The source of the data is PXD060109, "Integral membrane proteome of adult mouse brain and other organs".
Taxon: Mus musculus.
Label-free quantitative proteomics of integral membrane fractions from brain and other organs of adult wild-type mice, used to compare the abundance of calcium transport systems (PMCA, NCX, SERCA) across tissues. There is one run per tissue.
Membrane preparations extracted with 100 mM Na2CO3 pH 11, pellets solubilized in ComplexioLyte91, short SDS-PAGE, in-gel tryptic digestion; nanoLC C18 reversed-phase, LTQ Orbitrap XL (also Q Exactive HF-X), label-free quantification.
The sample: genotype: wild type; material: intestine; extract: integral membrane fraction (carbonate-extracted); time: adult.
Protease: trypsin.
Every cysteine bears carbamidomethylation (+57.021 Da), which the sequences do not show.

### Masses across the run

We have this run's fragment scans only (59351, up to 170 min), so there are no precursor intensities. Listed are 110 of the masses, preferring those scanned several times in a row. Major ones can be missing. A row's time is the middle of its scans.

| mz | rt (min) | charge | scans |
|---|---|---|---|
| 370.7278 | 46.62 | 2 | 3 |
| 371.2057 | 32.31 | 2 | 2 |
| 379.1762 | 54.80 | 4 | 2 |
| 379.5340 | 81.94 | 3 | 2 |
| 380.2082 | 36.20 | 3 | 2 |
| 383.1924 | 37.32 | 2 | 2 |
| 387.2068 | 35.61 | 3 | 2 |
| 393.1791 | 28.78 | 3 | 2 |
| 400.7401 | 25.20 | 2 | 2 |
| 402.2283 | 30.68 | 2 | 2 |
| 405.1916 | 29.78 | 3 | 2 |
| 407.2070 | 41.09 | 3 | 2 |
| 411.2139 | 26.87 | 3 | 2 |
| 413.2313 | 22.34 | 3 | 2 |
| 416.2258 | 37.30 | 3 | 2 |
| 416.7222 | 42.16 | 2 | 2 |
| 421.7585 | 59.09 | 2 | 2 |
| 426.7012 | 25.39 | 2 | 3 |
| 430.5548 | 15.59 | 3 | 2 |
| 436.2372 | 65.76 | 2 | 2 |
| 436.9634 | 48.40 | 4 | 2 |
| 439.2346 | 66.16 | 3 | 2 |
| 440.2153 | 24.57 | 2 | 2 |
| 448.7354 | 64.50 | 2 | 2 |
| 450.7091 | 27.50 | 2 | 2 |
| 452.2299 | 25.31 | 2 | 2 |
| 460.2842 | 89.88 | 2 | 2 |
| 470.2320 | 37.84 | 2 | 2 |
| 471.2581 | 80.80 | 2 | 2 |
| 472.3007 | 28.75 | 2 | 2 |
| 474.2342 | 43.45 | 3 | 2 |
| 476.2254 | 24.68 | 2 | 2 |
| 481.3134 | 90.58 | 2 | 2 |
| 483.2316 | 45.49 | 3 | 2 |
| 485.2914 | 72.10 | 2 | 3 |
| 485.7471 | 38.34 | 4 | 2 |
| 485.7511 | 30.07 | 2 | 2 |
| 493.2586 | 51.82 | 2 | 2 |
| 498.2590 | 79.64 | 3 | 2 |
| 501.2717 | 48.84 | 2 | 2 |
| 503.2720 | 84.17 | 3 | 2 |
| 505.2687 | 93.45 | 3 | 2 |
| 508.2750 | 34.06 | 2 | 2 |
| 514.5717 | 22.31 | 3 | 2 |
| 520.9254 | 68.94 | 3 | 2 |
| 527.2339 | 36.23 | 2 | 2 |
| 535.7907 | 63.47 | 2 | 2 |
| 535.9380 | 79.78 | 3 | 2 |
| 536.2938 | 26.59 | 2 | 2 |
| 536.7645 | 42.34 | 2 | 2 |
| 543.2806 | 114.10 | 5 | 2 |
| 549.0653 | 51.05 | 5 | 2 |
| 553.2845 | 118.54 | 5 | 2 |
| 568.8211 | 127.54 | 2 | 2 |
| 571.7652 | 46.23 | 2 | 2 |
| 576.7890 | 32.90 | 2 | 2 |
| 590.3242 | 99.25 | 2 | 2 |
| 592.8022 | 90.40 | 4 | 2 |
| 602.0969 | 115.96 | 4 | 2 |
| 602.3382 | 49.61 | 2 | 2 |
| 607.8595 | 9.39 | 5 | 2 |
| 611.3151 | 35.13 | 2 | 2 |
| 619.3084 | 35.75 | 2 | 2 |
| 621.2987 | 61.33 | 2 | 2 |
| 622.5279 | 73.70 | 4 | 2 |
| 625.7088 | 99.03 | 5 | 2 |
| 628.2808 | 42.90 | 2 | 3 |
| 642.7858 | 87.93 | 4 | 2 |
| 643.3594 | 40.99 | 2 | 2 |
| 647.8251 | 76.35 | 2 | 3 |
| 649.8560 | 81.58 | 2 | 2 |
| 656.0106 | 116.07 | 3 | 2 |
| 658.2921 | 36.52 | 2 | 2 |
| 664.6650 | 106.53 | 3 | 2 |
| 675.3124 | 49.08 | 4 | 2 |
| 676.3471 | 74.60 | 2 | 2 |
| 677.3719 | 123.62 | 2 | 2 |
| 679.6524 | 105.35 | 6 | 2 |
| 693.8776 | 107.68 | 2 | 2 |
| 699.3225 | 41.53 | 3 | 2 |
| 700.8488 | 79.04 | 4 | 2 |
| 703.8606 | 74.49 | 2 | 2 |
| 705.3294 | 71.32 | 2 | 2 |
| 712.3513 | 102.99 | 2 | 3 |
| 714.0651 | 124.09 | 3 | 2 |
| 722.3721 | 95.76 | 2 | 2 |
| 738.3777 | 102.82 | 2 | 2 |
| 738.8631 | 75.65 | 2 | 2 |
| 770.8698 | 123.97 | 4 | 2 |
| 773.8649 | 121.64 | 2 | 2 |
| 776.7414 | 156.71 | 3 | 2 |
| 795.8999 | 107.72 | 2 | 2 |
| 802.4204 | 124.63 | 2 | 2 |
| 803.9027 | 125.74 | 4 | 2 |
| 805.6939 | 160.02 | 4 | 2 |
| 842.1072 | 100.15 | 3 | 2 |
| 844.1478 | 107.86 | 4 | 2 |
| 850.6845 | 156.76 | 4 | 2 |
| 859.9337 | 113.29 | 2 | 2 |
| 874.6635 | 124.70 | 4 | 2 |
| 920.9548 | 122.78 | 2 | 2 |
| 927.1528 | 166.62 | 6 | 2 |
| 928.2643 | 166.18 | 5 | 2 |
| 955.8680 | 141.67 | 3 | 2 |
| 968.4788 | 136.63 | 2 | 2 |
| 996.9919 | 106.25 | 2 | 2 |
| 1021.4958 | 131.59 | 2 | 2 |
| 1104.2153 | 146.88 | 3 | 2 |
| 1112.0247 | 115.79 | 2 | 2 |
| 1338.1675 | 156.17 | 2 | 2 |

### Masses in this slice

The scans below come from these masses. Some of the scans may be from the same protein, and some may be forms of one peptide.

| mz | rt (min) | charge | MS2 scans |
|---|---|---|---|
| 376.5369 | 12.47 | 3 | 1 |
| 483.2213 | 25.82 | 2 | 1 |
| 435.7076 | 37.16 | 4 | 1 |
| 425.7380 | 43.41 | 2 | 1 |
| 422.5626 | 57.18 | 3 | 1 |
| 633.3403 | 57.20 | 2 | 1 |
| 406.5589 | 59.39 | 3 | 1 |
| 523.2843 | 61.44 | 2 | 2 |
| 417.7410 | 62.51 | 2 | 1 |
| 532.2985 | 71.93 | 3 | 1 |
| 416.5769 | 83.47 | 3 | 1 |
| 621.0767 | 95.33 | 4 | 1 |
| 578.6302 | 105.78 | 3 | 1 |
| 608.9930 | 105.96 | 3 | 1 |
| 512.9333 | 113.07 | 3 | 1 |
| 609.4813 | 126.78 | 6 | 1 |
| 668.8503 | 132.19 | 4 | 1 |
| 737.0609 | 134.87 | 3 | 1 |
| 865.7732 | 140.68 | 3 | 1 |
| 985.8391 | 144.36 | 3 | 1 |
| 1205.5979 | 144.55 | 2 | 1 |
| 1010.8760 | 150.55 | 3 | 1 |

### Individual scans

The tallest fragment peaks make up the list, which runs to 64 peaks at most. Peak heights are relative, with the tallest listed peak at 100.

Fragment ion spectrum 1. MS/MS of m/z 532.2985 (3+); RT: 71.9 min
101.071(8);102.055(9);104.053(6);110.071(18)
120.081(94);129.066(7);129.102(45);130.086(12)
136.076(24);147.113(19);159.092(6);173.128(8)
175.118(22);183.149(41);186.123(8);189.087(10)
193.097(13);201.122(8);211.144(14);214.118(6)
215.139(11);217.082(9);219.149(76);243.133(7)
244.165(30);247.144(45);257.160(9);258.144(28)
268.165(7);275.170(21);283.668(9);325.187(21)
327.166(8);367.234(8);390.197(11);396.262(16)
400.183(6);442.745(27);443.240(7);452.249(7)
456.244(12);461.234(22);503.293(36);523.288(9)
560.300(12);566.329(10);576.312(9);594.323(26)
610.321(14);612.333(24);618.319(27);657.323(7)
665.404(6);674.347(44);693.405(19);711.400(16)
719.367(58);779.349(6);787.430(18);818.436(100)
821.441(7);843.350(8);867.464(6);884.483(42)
Call: ESKGPIVPLNVADQK - 0.99
Explained peaks:
mz,ion
147.113,y1
275.170,y2
390.197,y3
461.234,y4
560.300,y5
674.347,y6
787.430,y7
884.483,y8
442.745,y8²⁺
217.082,b2
612.333,b6
711.400,b7
129.102,y1-H2O
130.086,y1-NH3
257.160,y2-H2O
258.144,y2-NH3
657.323,y6-NH3
867.464,y8-NH3
327.166,b3-H2O
594.323,b6-H2O
102.055,a1
189.087,a2
268.165,int. GPI
325.187,int. PLN
367.234,int. GPIV
396.262,int. KGPI
400.183,int. NVAD
610.321,int. PLNVAD
101.071,immonium Q

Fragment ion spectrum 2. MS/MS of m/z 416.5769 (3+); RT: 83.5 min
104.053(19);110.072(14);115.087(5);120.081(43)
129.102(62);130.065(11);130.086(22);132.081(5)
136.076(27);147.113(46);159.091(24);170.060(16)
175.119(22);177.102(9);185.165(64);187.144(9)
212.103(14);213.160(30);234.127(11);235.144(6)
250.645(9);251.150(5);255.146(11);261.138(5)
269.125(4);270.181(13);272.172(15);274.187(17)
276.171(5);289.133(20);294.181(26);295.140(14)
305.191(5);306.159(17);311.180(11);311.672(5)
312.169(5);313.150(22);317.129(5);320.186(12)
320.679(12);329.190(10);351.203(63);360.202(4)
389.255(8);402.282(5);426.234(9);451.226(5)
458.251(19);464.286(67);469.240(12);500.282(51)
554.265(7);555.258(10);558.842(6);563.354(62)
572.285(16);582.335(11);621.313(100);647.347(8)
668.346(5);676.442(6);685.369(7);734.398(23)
Call: MKPNTLVLGFK - 0.99
Explained peaks:
mz,ion
147.113,y1
294.181,y2
351.203,y3
464.286,y4
563.354,y5
676.442,y6
558.842,y10²⁺
572.285,b5
685.369,b6
129.102,y1-H2O
130.086,y1-NH3
276.171,y2-H2O
555.258,b5-NH3
668.346,b6-NH3
270.181,int. VLG
295.140,int. PNT-H2O
313.150,int. PNT
426.234,int. PNTL
104.053,immonium M
120.081,immonium F

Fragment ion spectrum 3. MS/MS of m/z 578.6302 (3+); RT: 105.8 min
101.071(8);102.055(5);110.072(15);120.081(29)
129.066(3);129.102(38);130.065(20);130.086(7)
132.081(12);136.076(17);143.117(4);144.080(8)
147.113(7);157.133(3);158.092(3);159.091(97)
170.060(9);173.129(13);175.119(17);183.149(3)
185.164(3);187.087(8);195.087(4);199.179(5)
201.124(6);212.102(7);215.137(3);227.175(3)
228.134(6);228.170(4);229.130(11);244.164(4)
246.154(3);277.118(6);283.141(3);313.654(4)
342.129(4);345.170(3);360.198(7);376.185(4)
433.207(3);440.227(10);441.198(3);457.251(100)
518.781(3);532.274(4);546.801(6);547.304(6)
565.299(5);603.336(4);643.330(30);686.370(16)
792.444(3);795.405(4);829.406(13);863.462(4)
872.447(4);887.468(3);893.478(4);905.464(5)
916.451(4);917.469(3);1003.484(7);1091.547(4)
Call: VKFEVQSSWWPNAR - 0.99
Explained peaks:
mz,ion
175.119,y1
246.154,y2
360.198,y3
457.251,y4
229.130,y4²⁺
643.330,y5
829.406,y6
916.451,y7
1003.484,y8
228.170,b2
905.464,b8
1091.547,b9
158.092,y1-NH3
440.227,y4-NH3
313.654,y5-NH3²⁺
887.468,b8-H2O
212.102,int. PN
228.134,int. VQ
277.118,int. FE
283.141,int. PNA
376.185,int. FEV
101.071,immonium Q
102.055,immonium E
120.081,immonium F
159.091,immonium W

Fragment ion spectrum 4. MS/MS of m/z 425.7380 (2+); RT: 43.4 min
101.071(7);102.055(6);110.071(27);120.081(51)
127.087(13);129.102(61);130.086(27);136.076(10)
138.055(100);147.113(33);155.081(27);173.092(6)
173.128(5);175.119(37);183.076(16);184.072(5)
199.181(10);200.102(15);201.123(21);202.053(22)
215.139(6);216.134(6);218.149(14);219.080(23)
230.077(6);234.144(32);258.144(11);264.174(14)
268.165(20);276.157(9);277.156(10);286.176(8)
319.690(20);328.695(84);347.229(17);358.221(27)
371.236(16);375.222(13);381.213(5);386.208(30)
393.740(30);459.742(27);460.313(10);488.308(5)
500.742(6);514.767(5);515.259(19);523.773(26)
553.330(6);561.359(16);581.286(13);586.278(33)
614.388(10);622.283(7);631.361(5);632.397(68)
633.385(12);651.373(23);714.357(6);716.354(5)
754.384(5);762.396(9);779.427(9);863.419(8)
Call: AM[Oxidation]ATLLSK - 0.99
Explained peaks:
mz,ion
147.113,y1
234.144,y2
347.229,y3
460.313,y4
561.359,y5
632.397,y6
779.427,y7
219.080,b2
129.102,y1-H2O
130.086,y1-NH3
216.134,y2-H2O
614.388,y6-H2O
381.213,y7-H2O²⁺
155.081,b2-CH4SO
553.330,b6-CH4SO
393.740,precursor-CH4SO²⁺
268.165,int. ATL-H2O
286.176,int. ATL

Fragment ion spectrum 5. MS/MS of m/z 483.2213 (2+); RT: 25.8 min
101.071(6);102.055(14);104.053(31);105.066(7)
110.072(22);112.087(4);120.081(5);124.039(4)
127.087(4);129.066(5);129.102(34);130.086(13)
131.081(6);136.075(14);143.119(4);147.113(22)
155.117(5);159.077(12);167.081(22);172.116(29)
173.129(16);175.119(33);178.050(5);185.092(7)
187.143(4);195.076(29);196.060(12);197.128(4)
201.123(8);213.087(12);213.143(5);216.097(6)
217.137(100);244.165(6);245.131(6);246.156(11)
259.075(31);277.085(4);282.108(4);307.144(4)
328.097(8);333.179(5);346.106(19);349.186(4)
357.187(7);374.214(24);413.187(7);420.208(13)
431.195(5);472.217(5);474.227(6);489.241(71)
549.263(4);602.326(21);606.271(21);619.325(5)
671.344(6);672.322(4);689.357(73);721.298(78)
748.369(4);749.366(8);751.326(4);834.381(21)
Call: EM[Oxidation]SIDQAR - 0.99
Explained peaks:
mz,ion
175.119,y1
246.156,y2
374.214,y3
489.241,y4
602.326,y5
689.357,y6
277.085,b2
357.187,y3-NH3
472.217,y4-NH3
671.344,y6-H2O
213.087,b2-CH4SO
259.075,b2-H2O
346.106,b3-H2O
102.055,a1
101.071,immonium Q
104.053,immonium M
112.087,immonium R-NH3

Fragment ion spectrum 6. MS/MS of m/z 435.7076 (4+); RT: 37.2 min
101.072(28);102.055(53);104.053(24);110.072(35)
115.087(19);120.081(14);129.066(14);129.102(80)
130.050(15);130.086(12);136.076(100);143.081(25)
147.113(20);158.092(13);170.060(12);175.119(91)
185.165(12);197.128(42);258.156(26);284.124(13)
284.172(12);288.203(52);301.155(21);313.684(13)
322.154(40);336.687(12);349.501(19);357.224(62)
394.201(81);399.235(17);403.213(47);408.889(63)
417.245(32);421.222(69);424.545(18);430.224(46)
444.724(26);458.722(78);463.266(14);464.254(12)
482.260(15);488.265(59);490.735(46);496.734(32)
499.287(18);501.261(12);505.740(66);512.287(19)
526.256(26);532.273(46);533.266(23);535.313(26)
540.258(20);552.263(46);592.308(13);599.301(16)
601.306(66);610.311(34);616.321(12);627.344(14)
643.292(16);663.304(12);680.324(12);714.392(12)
Call: LRQHHDEYEDEIR - 0.99
Explained peaks:
mz,ion
175.119,y1
288.203,y2
417.245,y3
532.273,y4
535.313,b4
336.687,b5²⁺
394.201,b6²⁺
458.722,b7²⁺
540.258,b8²⁺
158.092,y1-NH3
399.235,y3-H2O
322.154,y5-H2O²⁺
101.072,immonium Q
102.055,immonium E
110.072,immonium H
136.076,immonium Y
Probable second peptide in the scan: QLKEQQMVM[Oxidation]R, 3+, precursor 436.23. Ions: y3 421.222, b4 499.287, y4 552.263, b5 627.344, y5 680.324

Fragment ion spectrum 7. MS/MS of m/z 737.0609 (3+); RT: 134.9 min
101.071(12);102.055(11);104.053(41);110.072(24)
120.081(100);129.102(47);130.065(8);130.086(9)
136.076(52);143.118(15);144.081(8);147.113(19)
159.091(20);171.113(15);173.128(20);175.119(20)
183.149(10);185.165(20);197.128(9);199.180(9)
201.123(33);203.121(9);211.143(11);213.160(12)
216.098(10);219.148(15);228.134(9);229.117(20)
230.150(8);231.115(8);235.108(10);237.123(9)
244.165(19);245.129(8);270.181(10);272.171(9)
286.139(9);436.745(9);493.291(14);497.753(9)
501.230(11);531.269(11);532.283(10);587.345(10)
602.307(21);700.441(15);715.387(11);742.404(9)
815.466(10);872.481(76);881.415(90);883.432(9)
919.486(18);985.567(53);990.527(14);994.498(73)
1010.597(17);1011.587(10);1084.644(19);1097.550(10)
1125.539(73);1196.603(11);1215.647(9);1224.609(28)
Call: FRIDFSDIMVLGDINTKPK - 0.99
Explained peaks:
mz,ion
147.113,y1
244.165,y2
587.345,y5
700.441,y6
815.466,y7
872.481,y8
436.745,y8²⁺
985.567,y9
493.291,y9²⁺
1084.644,y10
532.283,b4
881.415,b7
994.498,b8
497.753,b8²⁺
1125.539,b9
1224.609,b10
129.102,y1-H2O
130.086,y1-NH3
144.081,b2-NH3²⁺
1097.550,a9
143.118,int. LG-CO
171.113,int. LG
185.165,int. VL-CO
201.123,int. ID-CO
203.121,int. MV-CO
213.160,int. VL
216.098,int. NT
228.134,int. IN
229.117,int. ID
230.150,int. TK
231.115,int. MV
235.108,int. FS
245.129,int. IM
270.181,int. VLG
286.139,int. LGD
104.053,immonium M
120.081,immonium F

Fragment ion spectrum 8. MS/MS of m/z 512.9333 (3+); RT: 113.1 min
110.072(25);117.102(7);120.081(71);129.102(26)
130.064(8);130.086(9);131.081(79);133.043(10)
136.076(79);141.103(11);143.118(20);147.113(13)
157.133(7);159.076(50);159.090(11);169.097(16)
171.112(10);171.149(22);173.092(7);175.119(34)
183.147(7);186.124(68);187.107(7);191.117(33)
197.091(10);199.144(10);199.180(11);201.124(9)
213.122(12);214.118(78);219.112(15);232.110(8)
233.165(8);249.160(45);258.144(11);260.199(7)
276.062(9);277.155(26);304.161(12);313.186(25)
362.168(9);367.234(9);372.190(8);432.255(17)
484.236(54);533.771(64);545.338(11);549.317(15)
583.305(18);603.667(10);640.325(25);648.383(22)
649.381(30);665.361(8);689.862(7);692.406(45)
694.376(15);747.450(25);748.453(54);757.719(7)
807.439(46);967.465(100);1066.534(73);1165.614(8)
Call: SAVNVVCDFLKER - 0.99
Explained peaks:
mz,ion
175.119,y1
304.161,y2
432.255,y3
545.338,y4
692.406,y5
807.439,y6
967.465,y7
484.236,y7²⁺
1066.534,y8
533.771,y8²⁺
1165.614,y9
583.305,y9²⁺
640.325,y10²⁺
689.862,y11²⁺
159.076,b2
258.144,b3
372.190,b4
131.081,a2
143.118,int. AV-CO
171.112,int. AV
171.149,int. VV-CO
186.124,int. VN-CO
199.144,int. VV
214.118,int. VN
276.062,int. CD
313.186,int. VNV
120.081,immonium F
133.043,immonium C(cam)

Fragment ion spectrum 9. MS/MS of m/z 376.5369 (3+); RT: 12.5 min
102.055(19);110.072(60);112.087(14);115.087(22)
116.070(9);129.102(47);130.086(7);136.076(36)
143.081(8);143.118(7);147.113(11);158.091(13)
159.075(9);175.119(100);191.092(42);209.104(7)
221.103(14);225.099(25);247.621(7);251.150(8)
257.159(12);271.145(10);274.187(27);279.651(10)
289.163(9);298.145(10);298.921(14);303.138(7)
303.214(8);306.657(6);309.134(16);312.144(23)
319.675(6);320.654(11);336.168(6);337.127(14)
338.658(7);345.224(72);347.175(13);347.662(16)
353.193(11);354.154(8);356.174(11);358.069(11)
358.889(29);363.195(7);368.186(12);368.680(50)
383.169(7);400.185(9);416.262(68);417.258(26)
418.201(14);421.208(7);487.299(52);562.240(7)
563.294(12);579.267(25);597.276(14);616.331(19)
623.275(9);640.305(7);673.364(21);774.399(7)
Call: KSHTGEAAAVR at M+1 - 0.99
Explained peaks:
mz,ion
175.119,y1
274.187,y2
345.224,y3
416.262,y4
487.299,y5
673.364,y7
353.193,b3
640.305,b6
320.654,b6²⁺
356.174,b7²⁺
158.091,y1-NH3
257.159,y2-NH3
336.168,b3-NH3
247.621,b5-NH3²⁺
623.275,b6-NH3
312.144,b6-NH3²⁺
347.662,b7-NH3²⁺
418.201,b9-H2O²⁺
115.087,int. AA-CO
143.081,int. AA
159.075,int. TG
225.099,int. SH
383.169,int. SHTG
102.055,immonium E
110.072,immonium H
112.087,immonium R-NH3

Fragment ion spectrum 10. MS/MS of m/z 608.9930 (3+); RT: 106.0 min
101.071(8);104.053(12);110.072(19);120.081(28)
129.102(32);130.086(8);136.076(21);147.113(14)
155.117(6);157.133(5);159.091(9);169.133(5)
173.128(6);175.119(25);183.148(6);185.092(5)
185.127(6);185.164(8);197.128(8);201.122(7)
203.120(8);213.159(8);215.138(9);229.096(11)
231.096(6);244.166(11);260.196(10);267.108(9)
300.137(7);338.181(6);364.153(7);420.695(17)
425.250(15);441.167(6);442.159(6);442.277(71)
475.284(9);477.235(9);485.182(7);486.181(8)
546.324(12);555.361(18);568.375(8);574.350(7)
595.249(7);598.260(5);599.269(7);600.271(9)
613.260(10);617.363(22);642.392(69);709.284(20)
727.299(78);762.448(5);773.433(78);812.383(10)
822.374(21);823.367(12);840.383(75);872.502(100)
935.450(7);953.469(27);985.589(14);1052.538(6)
Call: EHSSTANIIVMSLPVAR - 0.99
Explained peaks:
mz,ion
175.119,y1
442.277,y4
555.361,y5
642.392,y6
773.433,y7
872.502,y8
985.589,y9
267.108,b2
441.167,b4
613.260,b6
727.299,b7
364.153,b7²⁺
840.383,b8
420.695,b8²⁺
953.469,b9
477.235,b9²⁺
1052.538,b10
425.250,y4-NH3
595.249,b6-H2O
709.284,b7-H2O
822.374,b8-H2O
935.450,b9-H2O
812.383,a8
169.133,int. PV-CO
173.128,int. SL-CO
185.164,int. IV-CO
197.128,int. PV
201.122,int. SL
213.159,int. IV
104.053,immonium M
110.072,immonium H

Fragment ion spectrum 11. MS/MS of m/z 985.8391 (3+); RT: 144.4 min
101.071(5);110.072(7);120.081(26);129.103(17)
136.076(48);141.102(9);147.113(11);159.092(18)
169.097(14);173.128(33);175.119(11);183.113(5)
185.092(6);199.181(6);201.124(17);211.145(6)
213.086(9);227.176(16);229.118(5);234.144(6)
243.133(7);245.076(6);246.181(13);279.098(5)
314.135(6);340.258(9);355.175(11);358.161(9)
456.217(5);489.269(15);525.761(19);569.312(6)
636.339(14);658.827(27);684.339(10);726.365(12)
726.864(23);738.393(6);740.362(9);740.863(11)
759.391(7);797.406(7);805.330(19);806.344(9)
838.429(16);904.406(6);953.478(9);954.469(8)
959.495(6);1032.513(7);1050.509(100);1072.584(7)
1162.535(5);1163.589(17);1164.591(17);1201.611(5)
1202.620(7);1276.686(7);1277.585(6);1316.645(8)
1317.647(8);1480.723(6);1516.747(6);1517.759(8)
Call: SIPAWTLDKFIEDYLLPDTTFGADVK - 0.90
Explained peaks:
mz,ion
147.113,y1
246.181,y2
489.269,y5
636.339,y6
838.429,y8
1050.509,y10
525.761,y10²⁺
1163.589,y11
1276.686,y12
201.124,b2
1516.747,b13
129.103,y1-H2O
1032.513,y10-H2O
183.113,b2-H2O
173.128,a2
141.102,int. PA-CO
169.097,int. PA
185.092,int. PD-CO
199.181,int. LL-CO
211.145,int. IP
213.086,int. PD
227.176,int. LL
229.118,int. LD
243.133,int. IE
245.076,int. ED
279.098,int. DY
314.135,int. PDT
355.175,int. PAW
358.161,int. IED
569.312,int. PAWTL
684.339,int. PAWTLD
120.081,immonium F
136.076,immonium Y
159.092,immonium W
1164.591,y11 13C
1517.759,b13 13C

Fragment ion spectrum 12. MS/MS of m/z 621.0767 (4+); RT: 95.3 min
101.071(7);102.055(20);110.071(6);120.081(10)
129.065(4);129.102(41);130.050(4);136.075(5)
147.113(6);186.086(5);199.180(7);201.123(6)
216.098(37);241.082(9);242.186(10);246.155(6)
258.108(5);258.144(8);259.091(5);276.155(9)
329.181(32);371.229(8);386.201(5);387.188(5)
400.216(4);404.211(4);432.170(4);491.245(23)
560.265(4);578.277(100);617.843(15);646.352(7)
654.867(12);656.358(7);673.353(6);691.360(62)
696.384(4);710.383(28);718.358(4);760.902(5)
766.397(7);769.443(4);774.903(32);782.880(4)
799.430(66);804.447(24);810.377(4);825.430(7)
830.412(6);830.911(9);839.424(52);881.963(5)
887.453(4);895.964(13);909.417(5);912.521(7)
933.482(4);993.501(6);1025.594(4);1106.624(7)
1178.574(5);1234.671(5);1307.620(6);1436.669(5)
Call: LKEGLDISHLQGQEELLSSQEK - 0.99
Explained peaks:
mz,ion
147.113,y1
276.155,y2
404.211,y3
491.245,y4
578.277,y5
691.360,y6
804.447,y7
933.482,y8
242.186,b2
371.229,b3
656.358,b6
769.443,b7
1106.624,b10
1234.671,b11
617.843,b11²⁺
646.352,b12²⁺
710.383,b13²⁺
774.903,b14²⁺
839.424,b15²⁺
895.964,b16²⁺
129.102,y1-H2O
258.144,y2-H2O
386.201,y3-H2O
387.188,y3-NH3
560.265,y5-H2O
673.353,y6-H2O
766.397,b14-NH3²⁺
830.412,b15-H2O²⁺
830.911,b15-NH3²⁺
887.453,b16-NH3²⁺
186.086,int. QG
201.123,int. IS
216.098,int. SQ
241.082,int. EE-H2O
258.108,int. QE
259.091,int. EE
432.170,int. SSQE
101.071,immonium Q
102.055,immonium E
110.071,immonium H

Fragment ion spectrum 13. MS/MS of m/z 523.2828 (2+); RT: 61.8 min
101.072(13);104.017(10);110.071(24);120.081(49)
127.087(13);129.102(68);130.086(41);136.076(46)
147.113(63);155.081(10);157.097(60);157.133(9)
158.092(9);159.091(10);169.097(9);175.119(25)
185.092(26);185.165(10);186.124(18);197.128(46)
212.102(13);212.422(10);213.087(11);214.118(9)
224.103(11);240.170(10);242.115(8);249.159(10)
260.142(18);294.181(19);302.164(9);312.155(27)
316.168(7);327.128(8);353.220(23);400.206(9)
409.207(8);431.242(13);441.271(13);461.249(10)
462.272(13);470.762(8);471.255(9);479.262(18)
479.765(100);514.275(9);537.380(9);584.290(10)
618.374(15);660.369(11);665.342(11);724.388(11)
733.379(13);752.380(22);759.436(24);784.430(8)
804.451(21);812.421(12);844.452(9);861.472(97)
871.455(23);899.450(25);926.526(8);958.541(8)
Call: SPGWRPAFK - 0.99
Explained peaks:
mz,ion
147.113,y1
294.181,y2
462.272,y4
618.374,y5
804.451,y6
861.472,y7
431.242,y7²⁺
479.765,y8²⁺
185.092,b2
242.115,b3
584.290,b5
752.380,b7
899.450,b8
129.102,y1-H2O
130.086,y1-NH3
844.452,y7-NH3
471.255,y8-NH3²⁺
224.103,b3-H2O
157.097,a2
214.118,a3
724.388,a7
871.455,a8
514.275,precursor-H2O²⁺
127.087,int. PG-CO
155.081,int. PG
169.097,int. PA
316.168,int. PAF
400.206,int. GWR
120.081,immonium F
159.091,immonium W

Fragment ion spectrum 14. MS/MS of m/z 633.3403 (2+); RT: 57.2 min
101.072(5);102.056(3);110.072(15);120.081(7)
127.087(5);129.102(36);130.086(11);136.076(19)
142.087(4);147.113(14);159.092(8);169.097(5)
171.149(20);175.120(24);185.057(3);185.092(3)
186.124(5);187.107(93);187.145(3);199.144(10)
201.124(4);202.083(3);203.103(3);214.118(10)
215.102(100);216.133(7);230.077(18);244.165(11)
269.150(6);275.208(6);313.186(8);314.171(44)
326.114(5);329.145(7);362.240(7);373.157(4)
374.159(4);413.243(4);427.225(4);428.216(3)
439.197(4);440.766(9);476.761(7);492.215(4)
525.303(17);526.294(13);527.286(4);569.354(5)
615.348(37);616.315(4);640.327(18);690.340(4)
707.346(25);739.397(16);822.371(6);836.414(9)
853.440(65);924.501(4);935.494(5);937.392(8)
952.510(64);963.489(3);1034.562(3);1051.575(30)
Call: DVVVNVDYSKK - 0.99
Explained peaks:
mz,ion
147.113,y1
275.208,y2
362.240,y3
525.303,y4
640.327,y5
739.397,y6
853.440,y7
427.225,y7²⁺
952.510,y8
476.761,y8²⁺
1051.575,y9
526.294,y9²⁺
215.102,b2
314.171,b3
413.243,b4
527.286,b5
129.102,y1-H2O
130.086,y1-NH3
836.414,y7-NH3
935.494,y8-NH3
1034.562,y9-NH3
187.107,a2
171.149,int. VV-CO
186.124,int. VN-CO
199.144,int. VV
214.118,int. VN
216.133,int. SK
313.186,int. VVN
329.145,int. NVD
428.216,int. VNVD
136.076,immonium Y

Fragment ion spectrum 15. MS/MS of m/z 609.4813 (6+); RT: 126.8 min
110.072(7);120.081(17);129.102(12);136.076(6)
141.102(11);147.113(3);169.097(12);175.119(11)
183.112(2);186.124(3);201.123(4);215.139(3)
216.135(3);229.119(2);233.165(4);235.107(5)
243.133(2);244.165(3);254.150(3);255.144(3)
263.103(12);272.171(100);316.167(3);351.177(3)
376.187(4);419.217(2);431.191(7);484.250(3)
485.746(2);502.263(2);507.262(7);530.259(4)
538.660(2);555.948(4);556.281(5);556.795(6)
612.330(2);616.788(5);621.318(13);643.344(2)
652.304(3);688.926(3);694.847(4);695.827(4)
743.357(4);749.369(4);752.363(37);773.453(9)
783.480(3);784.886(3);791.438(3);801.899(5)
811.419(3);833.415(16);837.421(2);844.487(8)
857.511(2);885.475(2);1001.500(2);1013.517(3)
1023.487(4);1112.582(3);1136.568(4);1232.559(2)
Call: LSAPHLHQEVEFDVLPAFDVLGHVNTSSKPDPR - 0.90
Explained peaks:
mz,ion
175.119,y1
272.171,y2
484.250,y4
1001.500,y9
811.419,y15²⁺
201.123,b2
1013.517,b9
507.262,b9²⁺
1112.582,b10
556.795,b10²⁺
621.318,b11²⁺
694.847,b12²⁺
752.363,b13²⁺
801.899,b14²⁺
255.144,y2-NH3
183.112,b2-H2O
254.150,b3-H2O
743.357,b13-H2O²⁺
244.165,a3
141.102,int. AP-CO
169.097,int. AP
216.135,int. SK
229.119,int. EV
235.107,int. FD-CO
263.103,int. FD
316.167,int. PAF
351.177,int. HVN
376.187,int. VEF
431.191,int. PAFD
530.259,int. PAFDV
643.344,int. PAFDVL
110.072,immonium H
120.081,immonium F

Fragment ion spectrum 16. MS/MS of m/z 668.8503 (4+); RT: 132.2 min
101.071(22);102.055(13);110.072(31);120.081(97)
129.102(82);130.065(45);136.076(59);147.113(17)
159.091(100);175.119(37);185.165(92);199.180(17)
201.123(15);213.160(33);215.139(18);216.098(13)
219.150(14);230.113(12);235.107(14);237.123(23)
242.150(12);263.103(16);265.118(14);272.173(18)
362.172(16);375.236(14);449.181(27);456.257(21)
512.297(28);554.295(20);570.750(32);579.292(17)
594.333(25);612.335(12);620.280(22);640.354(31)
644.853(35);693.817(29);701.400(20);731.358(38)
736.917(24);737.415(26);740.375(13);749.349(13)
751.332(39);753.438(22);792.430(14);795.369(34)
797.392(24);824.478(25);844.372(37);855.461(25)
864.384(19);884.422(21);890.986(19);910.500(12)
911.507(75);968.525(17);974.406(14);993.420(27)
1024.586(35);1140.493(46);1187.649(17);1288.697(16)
Call: KPDVNWGSSTQALTYLSALQHSIR - 0.99
Explained peaks:
mz,ion
175.119,y1
375.236,y3
512.297,y4
640.354,y5
753.438,y6
824.478,y7
911.507,y8
456.257,y8²⁺
1024.586,y9
1187.649,y10
594.333,y10²⁺
1288.697,y11
644.853,y11²⁺
701.400,y12²⁺
736.917,y13²⁺
554.295,b5
740.375,b6
797.392,b7
884.422,b8
792.430,y14-NH3²⁺
362.172,b6-NH3²⁺
101.071,immonium Q
110.072,immonium H
136.076,immonium Y
159.091,immonium W
737.415,y13²⁺ 13C

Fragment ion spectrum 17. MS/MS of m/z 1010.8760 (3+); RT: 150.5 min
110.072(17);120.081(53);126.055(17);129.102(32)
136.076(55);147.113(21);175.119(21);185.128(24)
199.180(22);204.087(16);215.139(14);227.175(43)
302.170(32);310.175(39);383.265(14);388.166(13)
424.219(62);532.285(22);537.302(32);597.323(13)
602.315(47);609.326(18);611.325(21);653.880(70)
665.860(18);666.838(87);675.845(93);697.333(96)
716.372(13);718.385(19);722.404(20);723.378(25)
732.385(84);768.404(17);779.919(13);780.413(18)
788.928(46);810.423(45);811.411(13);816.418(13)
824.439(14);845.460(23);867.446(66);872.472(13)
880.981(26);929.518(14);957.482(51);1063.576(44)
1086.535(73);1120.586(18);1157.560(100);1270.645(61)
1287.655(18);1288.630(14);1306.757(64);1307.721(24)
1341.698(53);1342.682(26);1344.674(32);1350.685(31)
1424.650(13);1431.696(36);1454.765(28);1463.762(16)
Call: FVAGIHGNAPVGTELLLALAEFLCLNYK - 0.99
Explained peaks:
mz,ion
147.113,y1
310.175,y2
424.219,y3
537.302,y4
697.333,y5
810.423,y6
957.482,y7
1086.535,y8
1157.560,y9
1270.645,y10
1341.698,y11
1454.765,y12
867.446,b9
1063.576,b11
532.285,b11²⁺
1120.586,b12
611.325,b13²⁺
1350.685,b14
675.845,b14²⁺
1463.762,b15
732.385,b15²⁺
788.928,b16²⁺
845.460,b17²⁺
880.981,b18²⁺
129.102,y1-H2O
602.315,b13-H2O²⁺
666.838,b14-H2O²⁺
723.378,b15-H2O²⁺
779.919,b16-H2O²⁺
780.413,b16-NH3²⁺
872.472,b18-NH3²⁺
185.128,int. LA
199.180,int. LL-CO
227.175,int. LL
388.166,int. CLN
597.323,int. PVGTEL
110.072,immonium H
120.081,immonium F
136.076,immonium Y

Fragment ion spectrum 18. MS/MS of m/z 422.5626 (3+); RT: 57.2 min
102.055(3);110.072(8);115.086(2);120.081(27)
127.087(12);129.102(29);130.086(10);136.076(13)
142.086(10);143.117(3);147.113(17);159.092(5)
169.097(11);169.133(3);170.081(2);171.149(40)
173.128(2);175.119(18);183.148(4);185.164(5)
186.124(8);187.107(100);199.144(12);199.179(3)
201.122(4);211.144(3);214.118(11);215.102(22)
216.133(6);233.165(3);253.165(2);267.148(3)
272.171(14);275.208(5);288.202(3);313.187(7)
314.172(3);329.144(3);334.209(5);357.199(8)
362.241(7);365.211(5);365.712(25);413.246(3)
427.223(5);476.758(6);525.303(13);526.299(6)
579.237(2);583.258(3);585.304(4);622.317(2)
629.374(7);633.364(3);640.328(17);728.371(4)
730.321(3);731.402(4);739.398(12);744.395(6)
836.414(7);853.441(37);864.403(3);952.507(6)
The same neutral mass as scan 14, in a different charge state and at about the same time. Recurring here: scan 14's y4, y5, y6, y7, y7²⁺, y8, y8²⁺ and y9²⁺.
Call: DVVVNVDYSKK - 0.99
Explained peaks:
mz,ion
147.113,y1
275.208,y2
362.241,y3
525.303,y4
640.328,y5
739.398,y6
853.441,y7
427.223,y7²⁺
952.507,y8
476.758,y8²⁺
526.299,y9²⁺
215.102,b2
314.172,b3
129.102,y1-H2O
130.086,y1-NH3
622.317,y5-H2O
836.414,y7-NH3
187.107,a2
171.149,int. VV-CO
186.124,int. VN-CO
199.144,int. VV
214.118,int. VN
216.133,int. SK
313.187,int. VVN
329.144,int. NVD
136.076,immonium Y

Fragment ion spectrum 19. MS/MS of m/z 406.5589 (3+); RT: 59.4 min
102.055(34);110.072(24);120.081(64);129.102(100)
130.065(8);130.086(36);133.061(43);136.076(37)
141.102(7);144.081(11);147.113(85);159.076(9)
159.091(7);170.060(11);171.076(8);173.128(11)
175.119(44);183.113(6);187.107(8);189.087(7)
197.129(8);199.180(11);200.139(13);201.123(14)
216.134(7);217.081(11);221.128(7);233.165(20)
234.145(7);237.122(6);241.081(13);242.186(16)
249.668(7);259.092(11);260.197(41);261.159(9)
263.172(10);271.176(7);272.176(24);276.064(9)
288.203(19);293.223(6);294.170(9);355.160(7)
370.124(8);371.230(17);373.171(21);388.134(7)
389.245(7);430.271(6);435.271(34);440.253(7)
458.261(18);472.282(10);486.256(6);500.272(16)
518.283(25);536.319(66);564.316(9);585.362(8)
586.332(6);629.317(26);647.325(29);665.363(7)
Call: LKSEIEEELK - 0.99
Explained peaks:
mz,ion
147.113,y1
260.197,y2
518.283,y4
647.325,y5
242.186,b2
458.261,b4
129.102,y1-H2O
130.086,y1-NH3
371.230,y3-H2O
500.272,y4-H2O
629.317,y5-H2O
440.253,b4-H2O
370.124,int. EEE-H2O
388.134,int. EEE
102.055,immonium E

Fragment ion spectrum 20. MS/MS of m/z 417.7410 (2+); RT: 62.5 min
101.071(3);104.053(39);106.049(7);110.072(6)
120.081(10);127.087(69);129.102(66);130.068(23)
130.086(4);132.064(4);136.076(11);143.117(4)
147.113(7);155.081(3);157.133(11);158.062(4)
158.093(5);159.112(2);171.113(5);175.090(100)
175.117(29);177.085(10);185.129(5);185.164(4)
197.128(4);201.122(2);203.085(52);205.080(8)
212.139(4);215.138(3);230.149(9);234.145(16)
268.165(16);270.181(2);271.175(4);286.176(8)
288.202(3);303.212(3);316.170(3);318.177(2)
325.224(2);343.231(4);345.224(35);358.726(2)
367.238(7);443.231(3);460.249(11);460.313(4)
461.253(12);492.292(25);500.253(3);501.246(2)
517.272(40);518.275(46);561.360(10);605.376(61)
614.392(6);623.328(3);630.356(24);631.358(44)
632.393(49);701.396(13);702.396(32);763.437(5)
Against scan 4, the neutral mass is about 15.99 Da lighter. Shared peaks include that scan's y1, y2, y4, y5 and y6. Shifted by that mass: scan 4's b2 to 203.085, y7 to 763.437.
Call: AMATLLSK - 0.99
Explained peaks:
mz,ion
147.113,y1
234.145,y2
460.313,y4
561.360,y5
632.393,y6
763.437,y7
203.085,b2
129.102,y1-H2O
130.086,y1-NH3
614.392,y6-H2O
175.090,a2
268.165,int. ATL-H2O
286.176,int. ATL
104.053,immonium M

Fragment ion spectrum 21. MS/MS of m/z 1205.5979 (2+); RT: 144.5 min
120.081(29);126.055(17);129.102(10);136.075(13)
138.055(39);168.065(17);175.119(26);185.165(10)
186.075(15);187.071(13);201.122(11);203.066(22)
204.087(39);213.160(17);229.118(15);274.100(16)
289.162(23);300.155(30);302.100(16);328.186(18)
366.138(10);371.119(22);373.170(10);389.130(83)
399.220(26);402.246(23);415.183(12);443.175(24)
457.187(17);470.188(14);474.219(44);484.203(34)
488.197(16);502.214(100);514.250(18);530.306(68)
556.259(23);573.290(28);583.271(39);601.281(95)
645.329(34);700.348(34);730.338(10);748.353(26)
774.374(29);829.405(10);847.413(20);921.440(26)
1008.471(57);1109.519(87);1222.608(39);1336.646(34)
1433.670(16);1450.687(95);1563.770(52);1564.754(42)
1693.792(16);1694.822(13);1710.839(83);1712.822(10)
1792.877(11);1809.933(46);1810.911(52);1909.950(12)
Call: SDADLVVFLNNLTSFEDQLNR - 0.99
Explained peaks:
mz,ion
175.119,y1
289.162,y2
402.246,y3
530.306,y4
645.329,y5
774.374,y6
921.440,y7
1008.471,y8
1109.519,y9
1222.608,y10
1336.646,y11
1450.687,y12
1563.770,y13
1710.839,y14
203.066,b2
274.100,b3
389.130,b4
502.214,b5
601.281,b6
700.348,b7
847.413,b8
1433.670,y12-NH3
1792.877,y15-NH3
371.119,b4-H2O
484.203,b5-H2O
583.271,b6-H2O
829.405,b8-H2O
474.219,a5
573.290,a6
185.165,int. LV-CO
187.071,int. DA
201.122,int. DL-CO
213.160,int. LV
229.118,int. DL
300.155,int. ADL
302.100,int. DAD
328.186,int. DLV
399.220,int. ADLV
415.183,int. DADL
120.081,immonium F

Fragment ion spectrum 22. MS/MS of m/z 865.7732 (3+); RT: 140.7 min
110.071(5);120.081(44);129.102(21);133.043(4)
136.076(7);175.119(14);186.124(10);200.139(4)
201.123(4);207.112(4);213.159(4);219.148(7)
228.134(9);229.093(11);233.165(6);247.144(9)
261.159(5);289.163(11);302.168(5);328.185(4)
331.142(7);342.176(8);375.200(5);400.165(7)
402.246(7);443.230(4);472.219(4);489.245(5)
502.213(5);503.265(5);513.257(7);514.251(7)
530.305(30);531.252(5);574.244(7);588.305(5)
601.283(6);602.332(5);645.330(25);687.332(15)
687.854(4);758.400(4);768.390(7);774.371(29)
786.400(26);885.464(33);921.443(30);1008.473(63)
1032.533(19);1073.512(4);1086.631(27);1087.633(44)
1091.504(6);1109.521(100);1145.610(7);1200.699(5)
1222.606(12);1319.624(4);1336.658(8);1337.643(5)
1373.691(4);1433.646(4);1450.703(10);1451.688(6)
Compared with scan 21, this peptide measures about 185.12 Da heavier. Shared peaks include scan 21's y5, y6, y7, y8, y9, y10, y11 and y12. Shifted by that mass: that scan's b4 to 574.244 (b6 here), b5 to 687.332 (b7 here), b6 to 786.400 (b8 here), b7 to 885.464 (b9 here), b8 to 1032.533 (b10 here).
Call: GKSDADLVVFLNNLTSFEDQLNR - 0.99
Explained peaks:
mz,ion
175.119,y1
289.163,y2
402.246,y3
530.305,y4
645.330,y5
774.371,y6
921.443,y7
1008.473,y8
1109.521,y9
1222.606,y10
1336.658,y11
1450.703,y12
186.124,b2
574.244,b6
687.332,b7
786.400,b8
885.464,b9
1032.533,b10
1145.610,b11
1373.691,b13
1091.504,y9-H2O
1319.624,y11-NH3
768.390,b8-H2O
758.400,a8
200.139,int. LN-CO
213.159,int. LV
219.148,int. VF-CO
228.134,int. LN
229.093,int. NN
233.165,int. FL-CO
247.144,int. VF
261.159,int. FL
328.185,int. DLV
342.176,int. LNN
375.200,int. FLN
489.245,int. FLNN
120.081,immonium F

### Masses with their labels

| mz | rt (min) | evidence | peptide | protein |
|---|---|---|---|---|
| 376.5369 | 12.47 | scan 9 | KSHTGEAAAVR at M+1 | Bcl2l13 |
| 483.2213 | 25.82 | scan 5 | EM[Oxidation]SIDQAR | Slc12a2 |
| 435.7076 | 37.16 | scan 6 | LRQHHDEYEDEIR | Cpd |
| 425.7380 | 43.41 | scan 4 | AM[Oxidation]ATLLSK | Slc12a2 |
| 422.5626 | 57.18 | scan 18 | DVVVNVDYSKK | Slc12a2 |
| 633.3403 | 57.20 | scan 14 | DVVVNVDYSKK | Slc12a2 |
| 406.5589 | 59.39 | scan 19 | LKSEIEEELK | Bcl2l13 |
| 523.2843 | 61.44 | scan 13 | SPGWRPAFK | Slc12a2 |
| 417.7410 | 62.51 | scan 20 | AMATLLSK | Slc12a2 |
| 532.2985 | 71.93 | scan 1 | ESKGPIVPLNVADQK | Slc12a2 |
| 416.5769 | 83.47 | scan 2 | MKPNTLVLGFK | Slc12a2 |
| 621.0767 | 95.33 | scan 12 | LKEGLDISHLQGQEELLSSQEK | Slc12a2 |
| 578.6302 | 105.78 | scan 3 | VKFEVQSSWWPNAR | Oas1a |
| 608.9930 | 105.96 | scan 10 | EHSSTANIIVMSLPVAR | Slc12a2 |
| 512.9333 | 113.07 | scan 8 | SAVNVVCDFLKER | Oas1a |
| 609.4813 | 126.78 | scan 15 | LSAPHLHQEVEFDVLPAFDVLGHVNTSSKPDPR | Oas1a |
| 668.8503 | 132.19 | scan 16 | KPDVNWGSSTQALTYLSALQHSIR | Slc12a2 |
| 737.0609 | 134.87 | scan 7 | FRIDFSDIMVLGDINTKPK | Slc12a2 |
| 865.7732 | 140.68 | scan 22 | GKSDADLVVFLNNLTSFEDQLNR | Oas1a |
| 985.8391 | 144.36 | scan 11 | SIPAWTLDKFIEDYLLPDTTFGADVK | Oas1a |
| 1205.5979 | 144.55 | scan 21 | SDADLVVFLNNLTSFEDQLNR | Oas1a |
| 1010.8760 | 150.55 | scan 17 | FVAGIHGNAPVGTELLLALAEFLCLNYK | Cpd |

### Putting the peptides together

- Scans 1, 2, 4, 5, 7, 10, 12, 13, 14, 16, 18 and 20: 10 peptides of Solute carrier family 12 member 2 (Slc12a2, P55012). These scans cover residues 694-702, 746-769, 827-834, 872-882, 915-936, 942-952, 986-1000, 1064-1090 and 1151-1167 of its 1205 residues.
- Scans 3, 8, 11, 15, 21 and 22: 6 peptides of 2'-5'-oligoadenylate synthase 1A (Oas1a, P11928). These scans cover residues 7-45, 73-95, 118-131 and 137-169 of its 367 residues.
- Scans 6 and 17: 2 peptides of Carboxypeptidase D (Cpd, O89001). These scans cover residues 986-1013 and 1334-1346 of its 1377 residues.
- Scans 9 and 19: 2 peptides of Bcl-2-like protein 13 (Bcl2l13, P59017). These scans cover residues 56-65 and 386-396 of its 434 residues.